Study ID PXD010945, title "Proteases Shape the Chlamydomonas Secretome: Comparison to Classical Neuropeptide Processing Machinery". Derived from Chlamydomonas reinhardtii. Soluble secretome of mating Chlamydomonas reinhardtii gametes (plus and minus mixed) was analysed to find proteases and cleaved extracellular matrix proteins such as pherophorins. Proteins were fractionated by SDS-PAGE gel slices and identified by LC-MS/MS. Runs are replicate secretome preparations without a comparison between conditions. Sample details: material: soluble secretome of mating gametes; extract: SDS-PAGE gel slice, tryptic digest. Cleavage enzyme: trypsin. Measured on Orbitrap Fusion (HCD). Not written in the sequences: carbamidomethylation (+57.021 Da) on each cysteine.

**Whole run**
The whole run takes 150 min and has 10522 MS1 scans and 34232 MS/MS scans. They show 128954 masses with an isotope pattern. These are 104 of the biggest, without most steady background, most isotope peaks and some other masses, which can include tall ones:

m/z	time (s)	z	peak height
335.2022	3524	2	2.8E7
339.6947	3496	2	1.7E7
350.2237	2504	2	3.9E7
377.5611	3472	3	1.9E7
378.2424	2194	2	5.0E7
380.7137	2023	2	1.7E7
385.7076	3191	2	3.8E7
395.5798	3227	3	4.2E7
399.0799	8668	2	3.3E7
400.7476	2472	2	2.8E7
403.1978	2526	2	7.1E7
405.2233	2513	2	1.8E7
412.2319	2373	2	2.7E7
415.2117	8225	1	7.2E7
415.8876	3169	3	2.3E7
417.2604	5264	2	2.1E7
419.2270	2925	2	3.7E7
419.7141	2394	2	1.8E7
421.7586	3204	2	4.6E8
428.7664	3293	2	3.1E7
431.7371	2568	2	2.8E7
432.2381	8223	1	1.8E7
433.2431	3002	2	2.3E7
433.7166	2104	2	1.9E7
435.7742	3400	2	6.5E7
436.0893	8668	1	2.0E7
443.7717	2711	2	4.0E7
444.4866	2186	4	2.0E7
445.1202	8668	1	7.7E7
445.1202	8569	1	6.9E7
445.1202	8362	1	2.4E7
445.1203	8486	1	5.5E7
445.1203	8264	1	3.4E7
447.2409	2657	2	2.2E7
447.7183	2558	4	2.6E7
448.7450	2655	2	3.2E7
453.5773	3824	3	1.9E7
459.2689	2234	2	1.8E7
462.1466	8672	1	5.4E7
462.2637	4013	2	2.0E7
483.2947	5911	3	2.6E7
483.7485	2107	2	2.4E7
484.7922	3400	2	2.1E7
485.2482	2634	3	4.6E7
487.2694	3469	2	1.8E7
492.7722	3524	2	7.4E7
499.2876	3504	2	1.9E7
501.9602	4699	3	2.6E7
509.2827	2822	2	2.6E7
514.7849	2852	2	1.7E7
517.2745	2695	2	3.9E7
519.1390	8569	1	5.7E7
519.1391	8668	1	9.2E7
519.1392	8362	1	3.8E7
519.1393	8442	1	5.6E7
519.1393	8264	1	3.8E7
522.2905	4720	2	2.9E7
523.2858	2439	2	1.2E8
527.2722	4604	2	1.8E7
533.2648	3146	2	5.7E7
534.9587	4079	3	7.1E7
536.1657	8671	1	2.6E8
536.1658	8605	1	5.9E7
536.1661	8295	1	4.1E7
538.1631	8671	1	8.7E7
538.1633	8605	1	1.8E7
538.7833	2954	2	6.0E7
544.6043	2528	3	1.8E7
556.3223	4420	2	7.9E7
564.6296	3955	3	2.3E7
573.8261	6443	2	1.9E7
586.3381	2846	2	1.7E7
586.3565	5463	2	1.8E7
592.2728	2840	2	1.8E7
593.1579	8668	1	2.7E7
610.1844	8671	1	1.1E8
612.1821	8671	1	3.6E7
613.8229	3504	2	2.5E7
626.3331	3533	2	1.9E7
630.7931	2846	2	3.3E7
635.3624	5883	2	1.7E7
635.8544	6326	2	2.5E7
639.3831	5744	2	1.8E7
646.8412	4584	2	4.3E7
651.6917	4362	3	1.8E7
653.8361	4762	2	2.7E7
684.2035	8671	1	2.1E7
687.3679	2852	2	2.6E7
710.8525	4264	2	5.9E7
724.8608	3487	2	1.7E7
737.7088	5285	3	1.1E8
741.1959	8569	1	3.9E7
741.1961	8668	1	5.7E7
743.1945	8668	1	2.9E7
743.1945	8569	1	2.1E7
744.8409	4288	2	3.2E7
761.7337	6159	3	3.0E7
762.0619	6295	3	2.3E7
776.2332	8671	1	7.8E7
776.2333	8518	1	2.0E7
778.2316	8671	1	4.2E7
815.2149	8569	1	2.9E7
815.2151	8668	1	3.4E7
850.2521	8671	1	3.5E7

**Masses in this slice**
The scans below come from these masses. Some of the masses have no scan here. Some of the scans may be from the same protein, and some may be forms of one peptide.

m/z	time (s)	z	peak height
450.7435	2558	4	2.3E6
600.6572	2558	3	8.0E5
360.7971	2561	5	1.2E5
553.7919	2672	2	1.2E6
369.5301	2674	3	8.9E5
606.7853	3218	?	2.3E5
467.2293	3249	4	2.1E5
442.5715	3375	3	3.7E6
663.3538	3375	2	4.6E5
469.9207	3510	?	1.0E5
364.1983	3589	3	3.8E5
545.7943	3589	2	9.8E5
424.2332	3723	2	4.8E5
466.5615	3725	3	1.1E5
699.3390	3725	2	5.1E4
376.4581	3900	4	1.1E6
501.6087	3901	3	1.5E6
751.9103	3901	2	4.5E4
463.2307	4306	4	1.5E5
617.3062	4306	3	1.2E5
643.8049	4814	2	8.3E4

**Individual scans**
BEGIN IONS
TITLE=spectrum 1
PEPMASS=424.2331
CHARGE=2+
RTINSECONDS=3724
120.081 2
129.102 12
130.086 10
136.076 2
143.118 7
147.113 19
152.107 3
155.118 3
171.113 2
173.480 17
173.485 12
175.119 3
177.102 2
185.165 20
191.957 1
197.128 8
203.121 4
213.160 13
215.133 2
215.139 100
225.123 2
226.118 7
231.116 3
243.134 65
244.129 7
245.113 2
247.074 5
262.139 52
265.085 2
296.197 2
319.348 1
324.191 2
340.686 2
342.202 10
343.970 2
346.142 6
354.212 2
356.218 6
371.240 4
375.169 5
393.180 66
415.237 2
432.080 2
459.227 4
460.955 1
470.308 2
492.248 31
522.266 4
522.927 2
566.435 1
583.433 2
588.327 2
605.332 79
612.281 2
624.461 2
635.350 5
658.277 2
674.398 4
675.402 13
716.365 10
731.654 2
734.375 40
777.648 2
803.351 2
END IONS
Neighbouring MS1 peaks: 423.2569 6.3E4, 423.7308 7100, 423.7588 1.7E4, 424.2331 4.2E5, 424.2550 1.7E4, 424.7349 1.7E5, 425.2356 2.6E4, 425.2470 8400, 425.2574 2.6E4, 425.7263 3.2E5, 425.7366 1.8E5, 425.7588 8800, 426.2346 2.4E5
Identified fragments: 129.102 is y1-H2O; 130.086 is y1-NH3; 147.113 is y1; 185.165 is LV-CO internal; 203.121 is VM-CO internal; 213.160 is LV internal; 215.139 is a2; 225.123 is b2-H2O; 231.116 is VM internal; 243.134 is b2; 244.129 is y2-H2O; 245.113 is y2-NH3; 247.074 is MD internal; 262.139 is y2; 324.191 is ELV-H2O internal; 342.202 is ELV internal; 346.142 is VMD internal; 356.218 is b3; 375.169 is y3-H2O; 393.180 is y3; 459.227 is LVMD internal; 492.248 is y4; 605.332 is y5; 716.365 is y6-H2O; 734.375 is y6
Peptide matches: {"LELVMDK": "99%"}

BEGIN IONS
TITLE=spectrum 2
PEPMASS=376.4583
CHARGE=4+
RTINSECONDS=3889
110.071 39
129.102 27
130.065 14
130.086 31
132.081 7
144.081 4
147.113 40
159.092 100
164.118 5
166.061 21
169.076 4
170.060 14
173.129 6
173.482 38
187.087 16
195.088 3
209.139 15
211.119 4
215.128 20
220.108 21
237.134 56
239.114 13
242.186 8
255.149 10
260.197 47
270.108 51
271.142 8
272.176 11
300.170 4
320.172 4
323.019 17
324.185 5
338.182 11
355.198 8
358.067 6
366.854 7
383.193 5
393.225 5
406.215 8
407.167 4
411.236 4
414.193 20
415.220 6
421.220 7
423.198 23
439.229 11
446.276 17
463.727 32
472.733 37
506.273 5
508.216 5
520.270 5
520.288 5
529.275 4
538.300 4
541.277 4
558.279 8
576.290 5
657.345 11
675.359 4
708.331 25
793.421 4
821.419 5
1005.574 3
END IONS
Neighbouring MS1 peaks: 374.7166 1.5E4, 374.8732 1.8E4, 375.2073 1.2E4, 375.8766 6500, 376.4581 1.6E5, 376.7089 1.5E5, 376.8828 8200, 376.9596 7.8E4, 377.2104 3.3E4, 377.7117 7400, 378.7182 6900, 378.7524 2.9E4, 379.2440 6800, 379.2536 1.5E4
Identified fragments: 110.071 is immonium H; 129.102 is y1-H2O; 130.086 is y1-NH3; 147.113 is y1; 159.092 is immonium W; 209.139 is a2; 211.119 is HT-CO internal; 215.128 is y3-NH3(2+); 237.134 is b2; 239.114 is HT internal; 242.186 is y2-H2O; 260.197 is y2; 270.108 is PGD internal; 272.176 is LW-CO internal; 300.170 is LW internal; 320.172 is b3-H2O; 338.182 is b3; 383.193 is PGDL internal; 406.215 is b8-H2O(2+); 407.167 is HPGD internal; 415.220 is b8(2+); 439.229 is HTVT internal; 446.276 is y3; 463.727 is b9-H2O(2+); 472.733 is b9(2+); 520.270 is b10-H2O(2+); 520.288 is b5-H2O; 529.275 is b10(2+); 538.300 is b5; 657.345 is b6-H2O; 675.359 is b6
Peptide matches: {"VHTVTHPGDLWLK": "99%"}

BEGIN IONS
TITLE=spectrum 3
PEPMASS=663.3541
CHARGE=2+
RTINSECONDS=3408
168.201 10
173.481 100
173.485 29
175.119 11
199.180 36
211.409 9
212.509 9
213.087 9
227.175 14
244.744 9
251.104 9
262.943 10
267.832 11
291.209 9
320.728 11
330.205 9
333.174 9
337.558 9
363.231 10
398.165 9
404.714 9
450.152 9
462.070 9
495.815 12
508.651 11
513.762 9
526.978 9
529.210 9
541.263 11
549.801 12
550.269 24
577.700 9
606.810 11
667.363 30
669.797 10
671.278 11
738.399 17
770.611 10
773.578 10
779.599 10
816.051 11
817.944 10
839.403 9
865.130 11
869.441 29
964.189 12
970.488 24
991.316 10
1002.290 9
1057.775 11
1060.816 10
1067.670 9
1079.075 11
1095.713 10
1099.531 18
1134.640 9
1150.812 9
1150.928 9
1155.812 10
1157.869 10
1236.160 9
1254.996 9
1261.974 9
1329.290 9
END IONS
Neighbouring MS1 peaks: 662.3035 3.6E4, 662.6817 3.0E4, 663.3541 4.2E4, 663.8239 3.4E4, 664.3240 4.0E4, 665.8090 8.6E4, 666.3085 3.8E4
Identified fragments: 175.119 is y1; 199.180 is a2; 227.175 is b2; 541.263 is y10-H2O(2+); 550.269 is y10(2+); 606.810 is y11(2+); 667.363 is y6; 738.399 is y7; 869.441 is y8; 970.488 is y9; 1099.531 is y10
Peptide matches: {"LLETMAGQGLHR": "99%"}

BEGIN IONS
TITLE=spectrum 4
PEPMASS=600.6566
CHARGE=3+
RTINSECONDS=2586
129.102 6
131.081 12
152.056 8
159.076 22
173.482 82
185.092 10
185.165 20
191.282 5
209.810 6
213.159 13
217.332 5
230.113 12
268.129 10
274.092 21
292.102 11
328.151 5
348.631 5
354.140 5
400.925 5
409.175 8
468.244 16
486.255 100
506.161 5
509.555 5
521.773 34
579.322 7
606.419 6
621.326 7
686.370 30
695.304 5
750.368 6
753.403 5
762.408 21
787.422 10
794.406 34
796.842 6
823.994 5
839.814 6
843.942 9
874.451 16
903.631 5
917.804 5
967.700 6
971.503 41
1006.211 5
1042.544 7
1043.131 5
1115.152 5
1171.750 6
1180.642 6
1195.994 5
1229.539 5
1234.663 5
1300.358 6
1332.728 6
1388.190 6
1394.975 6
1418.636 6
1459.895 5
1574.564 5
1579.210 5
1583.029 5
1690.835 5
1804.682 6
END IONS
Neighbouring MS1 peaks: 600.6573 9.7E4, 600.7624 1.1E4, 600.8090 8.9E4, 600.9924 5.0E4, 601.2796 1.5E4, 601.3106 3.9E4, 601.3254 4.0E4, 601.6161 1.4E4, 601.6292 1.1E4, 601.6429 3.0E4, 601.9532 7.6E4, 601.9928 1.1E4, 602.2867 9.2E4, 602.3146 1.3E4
Identified fragments: 129.102 is y1-H2O; 185.165 is a2; 213.159 is b2; 409.175 is y3; 579.322 is parent-CH4SO(3+); 621.326 is y5; 686.370 is y11(2+); 750.368 is y6; 762.408 is y13-CH4SO(2+); 794.406 is y13(2+); 843.942 is y14(2+); 1234.663 is y10
Peptide matches: {"LVSEHKDKLELVM(ox)DK": "99%"}
Probable second peptide in the scan: SAAPSTPELEAK (2+, m/z 600.81): 159.076 is b2; 230.113 is b3; 787.422 is y7; 874.451 is y8; 971.503 is y9; 1042.544 is y10

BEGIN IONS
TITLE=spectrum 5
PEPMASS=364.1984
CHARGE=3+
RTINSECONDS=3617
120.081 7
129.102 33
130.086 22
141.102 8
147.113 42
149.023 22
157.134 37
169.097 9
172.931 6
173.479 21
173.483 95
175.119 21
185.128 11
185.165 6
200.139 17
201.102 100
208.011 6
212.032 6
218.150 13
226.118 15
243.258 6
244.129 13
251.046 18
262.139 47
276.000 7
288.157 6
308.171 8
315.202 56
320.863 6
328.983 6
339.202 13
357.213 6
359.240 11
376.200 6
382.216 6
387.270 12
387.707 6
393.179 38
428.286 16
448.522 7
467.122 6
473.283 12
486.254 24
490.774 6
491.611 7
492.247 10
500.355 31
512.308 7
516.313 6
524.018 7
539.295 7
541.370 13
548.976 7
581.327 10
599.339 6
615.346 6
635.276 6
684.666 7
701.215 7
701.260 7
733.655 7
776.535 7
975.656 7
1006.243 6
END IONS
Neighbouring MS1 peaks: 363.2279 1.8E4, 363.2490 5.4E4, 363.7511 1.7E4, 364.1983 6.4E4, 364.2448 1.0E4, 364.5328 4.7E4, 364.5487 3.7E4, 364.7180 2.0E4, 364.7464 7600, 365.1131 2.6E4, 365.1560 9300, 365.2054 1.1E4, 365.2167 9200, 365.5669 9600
Compared with scan 1, the neutral mass is about 243.12 Da heavier. The peaks in common include scan 1's y1, y2, y3 and y4. Shifted by that mass: that scan's b2 to 486.254 (b4 here), b3 to 599.339 (b5 here).
Identified fragments: 129.102 is y1-H2O; 130.086 is y1-NH3; 147.113 is y1; 226.118 is b2-H2O; 244.129 is b2; 262.139 is y2; 339.202 is b3-H2O; 357.213 is b3; 393.179 is y3; 486.254 is b4; 492.247 is y4; 581.327 is b5-H2O; 599.339 is b5
Peptide matches: {"DKLELVMDK": "99%"}

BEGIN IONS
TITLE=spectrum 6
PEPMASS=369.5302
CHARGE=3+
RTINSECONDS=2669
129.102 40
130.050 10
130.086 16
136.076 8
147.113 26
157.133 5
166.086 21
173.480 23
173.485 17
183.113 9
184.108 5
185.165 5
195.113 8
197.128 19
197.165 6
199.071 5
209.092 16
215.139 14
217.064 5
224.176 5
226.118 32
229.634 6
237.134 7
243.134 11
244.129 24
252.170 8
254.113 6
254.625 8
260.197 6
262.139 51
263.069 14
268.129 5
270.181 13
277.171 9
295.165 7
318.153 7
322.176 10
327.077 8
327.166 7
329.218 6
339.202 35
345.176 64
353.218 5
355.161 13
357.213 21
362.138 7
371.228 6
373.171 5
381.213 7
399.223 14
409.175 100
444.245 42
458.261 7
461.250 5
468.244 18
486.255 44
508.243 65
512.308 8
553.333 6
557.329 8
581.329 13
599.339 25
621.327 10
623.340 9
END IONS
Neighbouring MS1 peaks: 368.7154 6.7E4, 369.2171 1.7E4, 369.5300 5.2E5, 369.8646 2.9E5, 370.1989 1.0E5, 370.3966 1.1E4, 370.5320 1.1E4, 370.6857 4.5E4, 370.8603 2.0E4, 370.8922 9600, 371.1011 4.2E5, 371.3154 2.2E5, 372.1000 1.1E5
Compared with scan 5, this peptide measures about 16.00 Da heavier. Shared peaks include that scan's b2, b3, b4, b5, y1 and y2. Moved by the same mass: that scan's y3 to 409.175, y4 to 508.243.
Identified fragments: 129.102 is y1-H2O; 130.086 is y1-NH3; 147.113 is y1; 215.139 is LE-CO internal; 226.118 is b2-H2O; 243.134 is LE internal; 244.129 is b2; 254.625 is y4(2+); 262.139 is y2; 263.069 is M(ox)D internal; 329.218 is a3; 339.202 is b3-H2O; 345.176 is y3-CH4SO; 353.218 is KLE-H2O internal; 357.213 is b3; 362.138 is VM(ox)D internal; 371.228 is KLE internal; 409.175 is y3; 444.245 is y4-CH4SO; 458.261 is a4; 468.244 is b4-H2O; 486.255 is b4; 508.243 is y4; 557.329 is y5-CH4SO; 581.329 is b5-H2O; 599.339 is b5; 621.327 is y5
Peptide matches: {"DKLELVM(ox)DK": "99%"}

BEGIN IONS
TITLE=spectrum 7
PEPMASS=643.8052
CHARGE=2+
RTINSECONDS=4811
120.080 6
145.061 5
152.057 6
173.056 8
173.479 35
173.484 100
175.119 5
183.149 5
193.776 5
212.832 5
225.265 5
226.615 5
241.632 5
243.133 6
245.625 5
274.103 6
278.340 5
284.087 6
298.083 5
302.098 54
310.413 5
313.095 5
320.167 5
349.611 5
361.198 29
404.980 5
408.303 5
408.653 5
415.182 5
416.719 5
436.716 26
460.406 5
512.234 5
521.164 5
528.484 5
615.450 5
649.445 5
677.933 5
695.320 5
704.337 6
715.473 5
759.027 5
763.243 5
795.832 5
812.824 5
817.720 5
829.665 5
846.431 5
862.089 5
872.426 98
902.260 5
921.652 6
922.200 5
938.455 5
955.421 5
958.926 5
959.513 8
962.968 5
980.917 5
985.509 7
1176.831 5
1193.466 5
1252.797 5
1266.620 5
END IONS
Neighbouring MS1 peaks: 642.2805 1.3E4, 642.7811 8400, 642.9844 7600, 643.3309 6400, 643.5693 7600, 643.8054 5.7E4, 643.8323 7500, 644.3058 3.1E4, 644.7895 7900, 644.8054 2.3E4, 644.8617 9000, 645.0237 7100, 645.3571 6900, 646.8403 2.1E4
Identified fragments: 145.061 is a2; 173.056 is b2; 175.119 is y1; 243.133 is EL internal; 274.103 is a3; 284.087 is b3-H2O; 302.098 is b3; 361.198 is y2; 415.182 is b4; 436.716 is y7(2+); 512.234 is b5; 704.337 is y5; 872.426 is y7; 985.509 is y8
Peptide matches: {"DGELPAEVDWR": "99%"}

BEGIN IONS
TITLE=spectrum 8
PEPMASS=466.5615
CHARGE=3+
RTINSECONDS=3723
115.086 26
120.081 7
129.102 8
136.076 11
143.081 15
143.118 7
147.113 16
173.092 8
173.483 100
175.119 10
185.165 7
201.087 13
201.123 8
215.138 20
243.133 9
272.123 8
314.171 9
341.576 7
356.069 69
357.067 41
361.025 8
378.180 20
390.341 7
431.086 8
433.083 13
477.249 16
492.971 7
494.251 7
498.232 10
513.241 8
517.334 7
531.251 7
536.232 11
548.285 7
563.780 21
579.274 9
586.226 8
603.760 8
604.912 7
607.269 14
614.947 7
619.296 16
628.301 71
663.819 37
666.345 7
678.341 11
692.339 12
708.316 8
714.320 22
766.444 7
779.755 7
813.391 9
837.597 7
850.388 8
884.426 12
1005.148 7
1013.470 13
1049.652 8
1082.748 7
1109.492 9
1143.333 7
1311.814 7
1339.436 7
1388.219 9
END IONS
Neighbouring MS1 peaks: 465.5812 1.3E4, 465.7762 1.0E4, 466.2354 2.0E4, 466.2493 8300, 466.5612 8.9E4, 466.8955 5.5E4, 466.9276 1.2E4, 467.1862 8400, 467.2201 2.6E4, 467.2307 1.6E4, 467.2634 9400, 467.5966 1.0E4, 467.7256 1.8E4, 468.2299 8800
Identified fragments: 115.086 is a2; 129.102 is y1-H2O; 143.081 is b2; 147.113 is y1; 201.123 is y2-NH3; 272.123 is b3; 314.171 is AEL internal; 378.180 is y3; 477.249 is y4; 498.232 is y10-H2O(2+); 536.232 is b5; 548.285 is y5; 563.780 is y11(2+); 579.274 is a6; 607.269 is b6; 619.296 is y12-H2O(2+); 628.301 is y12(2+); 663.819 is y13(2+); 692.339 is y7; 850.388 is b9; 1013.470 is y10
Peptide matches: {"AAELEAVGSAVCAK with a sodium ion in place of a proton (+21.982 Da) (unlocalised)": "90%"}

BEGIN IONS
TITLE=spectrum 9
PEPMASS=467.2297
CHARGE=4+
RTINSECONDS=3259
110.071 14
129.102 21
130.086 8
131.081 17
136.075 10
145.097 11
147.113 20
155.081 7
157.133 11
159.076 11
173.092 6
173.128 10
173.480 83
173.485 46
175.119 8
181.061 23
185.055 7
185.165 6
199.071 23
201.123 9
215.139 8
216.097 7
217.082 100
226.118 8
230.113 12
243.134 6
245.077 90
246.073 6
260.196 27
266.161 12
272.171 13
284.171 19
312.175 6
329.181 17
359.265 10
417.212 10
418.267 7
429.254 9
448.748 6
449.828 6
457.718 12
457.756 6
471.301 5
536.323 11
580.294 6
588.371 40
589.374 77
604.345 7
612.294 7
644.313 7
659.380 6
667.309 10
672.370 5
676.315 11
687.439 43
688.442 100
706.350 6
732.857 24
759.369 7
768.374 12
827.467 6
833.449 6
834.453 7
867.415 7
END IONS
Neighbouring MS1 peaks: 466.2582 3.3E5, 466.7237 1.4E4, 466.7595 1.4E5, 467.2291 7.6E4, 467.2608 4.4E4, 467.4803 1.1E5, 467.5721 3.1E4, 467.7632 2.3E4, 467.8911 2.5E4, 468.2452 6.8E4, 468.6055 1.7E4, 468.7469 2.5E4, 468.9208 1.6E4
Identified fragments: 110.071 is immonium H; 129.102 is y1-H2O; 130.086 is y1-NH3; 131.081 is a2; 147.113 is y1; 159.076 is b2; 230.113 is b3; 266.161 is y2-H2O; 284.171 is y2; 644.313 is y11-CH4SO(2+); 667.309 is y11-H2O(2+); 676.315 is y11(2+); 732.857 is y12(2+); 759.369 is y13-H2O(2+); 768.374 is y13(2+); 867.415 is y7
Peptide matches: {"ASATALEAFHHM(ox)ALDHK": "98%"}

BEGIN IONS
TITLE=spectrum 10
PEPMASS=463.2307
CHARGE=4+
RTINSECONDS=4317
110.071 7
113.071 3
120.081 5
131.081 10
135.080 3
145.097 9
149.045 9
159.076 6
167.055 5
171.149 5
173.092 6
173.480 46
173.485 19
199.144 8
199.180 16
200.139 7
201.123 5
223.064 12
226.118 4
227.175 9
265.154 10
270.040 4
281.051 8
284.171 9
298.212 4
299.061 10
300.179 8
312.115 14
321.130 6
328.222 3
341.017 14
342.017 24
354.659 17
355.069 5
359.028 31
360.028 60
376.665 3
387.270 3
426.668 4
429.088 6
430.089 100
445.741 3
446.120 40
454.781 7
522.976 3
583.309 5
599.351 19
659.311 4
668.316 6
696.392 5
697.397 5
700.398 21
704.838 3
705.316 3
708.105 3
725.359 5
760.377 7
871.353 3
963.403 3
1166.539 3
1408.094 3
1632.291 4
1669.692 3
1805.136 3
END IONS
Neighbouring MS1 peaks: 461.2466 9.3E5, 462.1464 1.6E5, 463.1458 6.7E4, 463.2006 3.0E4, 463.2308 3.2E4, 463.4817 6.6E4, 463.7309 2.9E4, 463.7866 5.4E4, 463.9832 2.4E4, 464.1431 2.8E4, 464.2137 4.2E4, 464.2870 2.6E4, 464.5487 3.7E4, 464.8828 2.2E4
Identified fragments: 110.071 is immonium H; 120.081 is immonium F; 131.081 is a2; 159.076 is b2; 284.171 is y2; 659.311 is y11-H2O(2+); 668.316 is y11(2+); 760.377 is y13(2+)
Peptide matches: {"ASATALEAFHHMALDHK": "45%"}

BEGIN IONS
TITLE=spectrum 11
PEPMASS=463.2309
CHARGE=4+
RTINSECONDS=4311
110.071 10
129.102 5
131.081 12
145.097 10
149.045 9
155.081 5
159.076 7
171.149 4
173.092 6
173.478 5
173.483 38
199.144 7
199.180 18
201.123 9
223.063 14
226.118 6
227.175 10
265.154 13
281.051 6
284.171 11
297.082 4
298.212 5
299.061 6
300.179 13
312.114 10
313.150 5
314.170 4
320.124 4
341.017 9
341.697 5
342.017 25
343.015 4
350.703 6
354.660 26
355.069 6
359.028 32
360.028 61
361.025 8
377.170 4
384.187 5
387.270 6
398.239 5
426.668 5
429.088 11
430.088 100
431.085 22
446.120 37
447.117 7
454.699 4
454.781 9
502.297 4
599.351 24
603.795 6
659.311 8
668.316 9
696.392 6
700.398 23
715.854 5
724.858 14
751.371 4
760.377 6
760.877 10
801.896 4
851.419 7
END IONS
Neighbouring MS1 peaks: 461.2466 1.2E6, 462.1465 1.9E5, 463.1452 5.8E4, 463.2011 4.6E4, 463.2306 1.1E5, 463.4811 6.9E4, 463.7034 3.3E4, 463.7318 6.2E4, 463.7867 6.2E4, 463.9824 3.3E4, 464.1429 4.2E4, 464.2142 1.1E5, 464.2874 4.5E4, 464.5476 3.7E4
Against scan 9, the neutral mass is about 16.00 Da lighter. The peaks in common include that scan's b2 and y2. Shifted by that mass, divided by the ion's charge: that scan's y7 to 851.419, y11(2+) to 668.316, y12(2+) to 724.858, y13(2+) to 760.377.
Identified fragments: 110.071 is immonium H; 129.102 is y1-H2O; 131.081 is a2; 159.076 is b2; 284.171 is y2; 313.150 is b4-H2O; 384.187 is b5-H2O; 603.795 is y10(2+); 659.311 is y11-H2O(2+); 668.316 is y11(2+); 715.854 is y12-H2O(2+); 724.858 is y12(2+); 751.371 is y13-H2O(2+); 760.377 is y13(2+); 760.877 is y13(2+) M+1; 801.896 is y14-H2O(2+); 851.419 is y7
Peptide matches: {"ASATALEAFHHMALDHK": "90%"}

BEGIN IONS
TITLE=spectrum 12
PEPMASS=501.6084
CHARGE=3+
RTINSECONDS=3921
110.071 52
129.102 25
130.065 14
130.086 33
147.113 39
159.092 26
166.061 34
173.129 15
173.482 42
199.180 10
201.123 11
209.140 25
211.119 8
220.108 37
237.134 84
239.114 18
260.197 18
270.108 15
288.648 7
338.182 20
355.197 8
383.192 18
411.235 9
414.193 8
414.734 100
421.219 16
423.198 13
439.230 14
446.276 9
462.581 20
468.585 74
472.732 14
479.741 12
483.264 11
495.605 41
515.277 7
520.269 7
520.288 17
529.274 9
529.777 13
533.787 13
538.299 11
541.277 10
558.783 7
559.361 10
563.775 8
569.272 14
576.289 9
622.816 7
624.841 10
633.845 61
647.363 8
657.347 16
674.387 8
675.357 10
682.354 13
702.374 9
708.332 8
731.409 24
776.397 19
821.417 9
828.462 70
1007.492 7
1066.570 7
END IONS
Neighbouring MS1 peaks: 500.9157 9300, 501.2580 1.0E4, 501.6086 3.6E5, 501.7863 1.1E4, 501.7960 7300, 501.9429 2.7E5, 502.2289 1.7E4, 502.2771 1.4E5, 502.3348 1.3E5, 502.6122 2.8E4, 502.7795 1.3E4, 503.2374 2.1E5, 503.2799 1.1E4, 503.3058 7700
Same neutral mass as scan 2, in a different charge state. Shared peaks include that scan's b3, b5, b6, b9(2+), b10(2+), y1, y2 and y3.
Identified fragments: 110.071 is immonium H; 129.102 is y1-H2O; 130.086 is y1-NH3; 147.113 is y1; 159.092 is immonium W; 173.129 is TV-CO internal; 201.123 is TV internal; 209.140 is a2; 211.119 is HT-CO internal; 237.134 is b2; 239.114 is HT internal; 260.197 is y2; 270.108 is PGD internal; 338.182 is b3; 383.192 is PGDL internal; 414.734 is y7(2+); 439.230 is HTVT internal; 446.276 is y3; 468.585 is y12(3+); 472.732 is b9(2+); 483.264 is y8(2+); 495.605 is parent-H2O(3+); 520.269 is b10-H2O(2+); 520.288 is b5-H2O; 529.274 is b10(2+); 533.787 is y9(2+); 538.299 is b5; 559.361 is y4; 569.272 is PGDLW internal; 624.841 is y11-H2O(2+); 633.845 is y11(2+); 647.363 is a6; 657.347 is b6-H2O; 674.387 is y5; 675.357 is b6; 682.354 is PGDLWL internal; 702.374 is y12(2+); 731.409 is y6; 828.462 is y7; 1066.570 is y9
Peptide matches: {"VHTVTHPGDLWLK": "99%"}

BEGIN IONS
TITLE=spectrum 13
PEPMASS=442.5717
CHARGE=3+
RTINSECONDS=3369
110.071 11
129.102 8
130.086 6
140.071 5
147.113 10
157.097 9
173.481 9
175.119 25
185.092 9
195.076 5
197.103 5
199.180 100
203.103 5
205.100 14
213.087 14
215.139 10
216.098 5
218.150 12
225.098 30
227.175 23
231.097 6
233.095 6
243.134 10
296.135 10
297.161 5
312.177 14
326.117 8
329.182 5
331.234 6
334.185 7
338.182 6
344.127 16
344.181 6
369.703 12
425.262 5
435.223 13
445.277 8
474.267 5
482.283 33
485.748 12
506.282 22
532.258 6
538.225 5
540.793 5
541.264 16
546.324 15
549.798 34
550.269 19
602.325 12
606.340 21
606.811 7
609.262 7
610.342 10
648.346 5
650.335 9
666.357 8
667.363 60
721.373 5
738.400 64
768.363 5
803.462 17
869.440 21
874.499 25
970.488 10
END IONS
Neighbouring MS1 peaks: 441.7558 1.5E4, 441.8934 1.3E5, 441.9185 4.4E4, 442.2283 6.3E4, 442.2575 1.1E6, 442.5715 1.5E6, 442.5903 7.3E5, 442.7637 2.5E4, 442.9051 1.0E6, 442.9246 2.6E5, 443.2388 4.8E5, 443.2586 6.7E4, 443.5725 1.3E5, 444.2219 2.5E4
The same neutral mass as scan 3, at another charge. The peaks in common include scan 3's b2, y1, y6, y7, y8, y9, y10(2+) and y11(2+).
Identified fragments: 110.071 is immonium H; 175.119 is y1; 199.180 is a2; 203.103 is ET-CO internal; 205.100 is TM-CO internal; 213.087 is ET-H2O internal; 215.139 is LE-CO internal; 227.175 is b2; 231.097 is ET internal; 233.095 is TM internal; 243.134 is LE internal; 297.161 is y5-NH3(2+); 312.177 is y2; 334.185 is y6(2+); 344.181 is LET internal; 369.703 is y7(2+); 425.262 is y3; 435.223 is y8(2+); 482.283 is y4; 485.748 is y9(2+); 541.264 is y10-H2O(2+); 550.269 is y10(2+); 606.811 is y11(2+); 610.342 is y5; 650.335 is y6-NH3; 667.363 is y6; 721.373 is y7-NH3; 738.400 is y7; 869.440 is y8; 970.488 is y9
Peptide matches: {"LLETMAGQGLHR": "99%"}
Probable second peptide in the scan: LISHAGSLTNLAK (3+, m/z 442.26): 147.113 is y1; 218.150 is y2; 331.234 is y3; 445.277 is y4; 546.324 is y5; 666.357 is b7; 803.462 is y8; 874.499 is y9

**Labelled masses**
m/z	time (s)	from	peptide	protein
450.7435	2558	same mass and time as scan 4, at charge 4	LVSEHKDKLELVM(ox)DK	CBS domain-containing protein (A8J5B8)
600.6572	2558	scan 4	LVSEHKDKLELVM(ox)DK	CBS domain-containing protein (A8J5B8)
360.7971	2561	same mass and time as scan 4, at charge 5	LVSEHKDKLELVM(ox)DK	CBS domain-containing protein (A8J5B8)
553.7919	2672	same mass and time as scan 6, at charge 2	DKLELVM(ox)DK	CBS domain-containing protein (A8J5B8)
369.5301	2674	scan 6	DKLELVM(ox)DK	CBS domain-containing protein (A8J5B8)
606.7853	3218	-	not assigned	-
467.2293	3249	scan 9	ASATALEAFHHM(ox)ALDHK	CBS domain-containing protein (A8J5B8)
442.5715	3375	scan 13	LLETMAGQGLHR	CBS domain-containing protein (A8J5B8)
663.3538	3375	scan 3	LLETMAGQGLHR	CBS domain-containing protein (A8J5B8)
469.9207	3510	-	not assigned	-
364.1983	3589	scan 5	DKLELVMDK	CBS domain-containing protein (A8J5B8)
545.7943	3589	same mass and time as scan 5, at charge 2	DKLELVMDK	CBS domain-containing protein (A8J5B8)
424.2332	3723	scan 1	LELVMDK	CBS domain-containing protein (A8J5B8)
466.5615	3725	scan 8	AAELEAVGSAVCAK and a sodium ion in place of a proton (+21.982 Da), position not fixed by the fragments	CBS domain-containing protein (A8J5B8)
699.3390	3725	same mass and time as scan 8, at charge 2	AAELEAVGSAVCAK, carrying a sodium ion in place of a proton (+21.982 Da) at an undetermined site	CBS domain-containing protein (A8J5B8)
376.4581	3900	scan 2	VHTVTHPGDLWLK	CBS domain-containing protein (A8J5B8)
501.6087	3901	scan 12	VHTVTHPGDLWLK	CBS domain-containing protein (A8J5B8)
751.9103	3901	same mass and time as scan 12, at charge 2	VHTVTHPGDLWLK	CBS domain-containing protein (A8J5B8)
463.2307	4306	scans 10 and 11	ASATALEAFHHMALDHK	CBS domain-containing protein (A8J5B8)
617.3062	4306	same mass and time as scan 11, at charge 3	ASATALEAFHHMALDHK	CBS domain-containing protein (A8J5B8)
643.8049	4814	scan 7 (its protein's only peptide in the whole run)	DGELPAEVDWR	Peptidase C1A papain C-terminal domain-containing protein (A8JID7) (rests on one peptide)

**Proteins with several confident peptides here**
- Scans 1, 2, 3, 4, 5, 6, 8, 9, 11, 12 and 13: 7 peptides of CBS domain-containing protein (CHLRE_12g528000v5, A8J5B8). These scans cover residues 98-111, 113-125, 199-213, 230-246 and 334-345 of its 409 residues. Scan 10 may belong here too.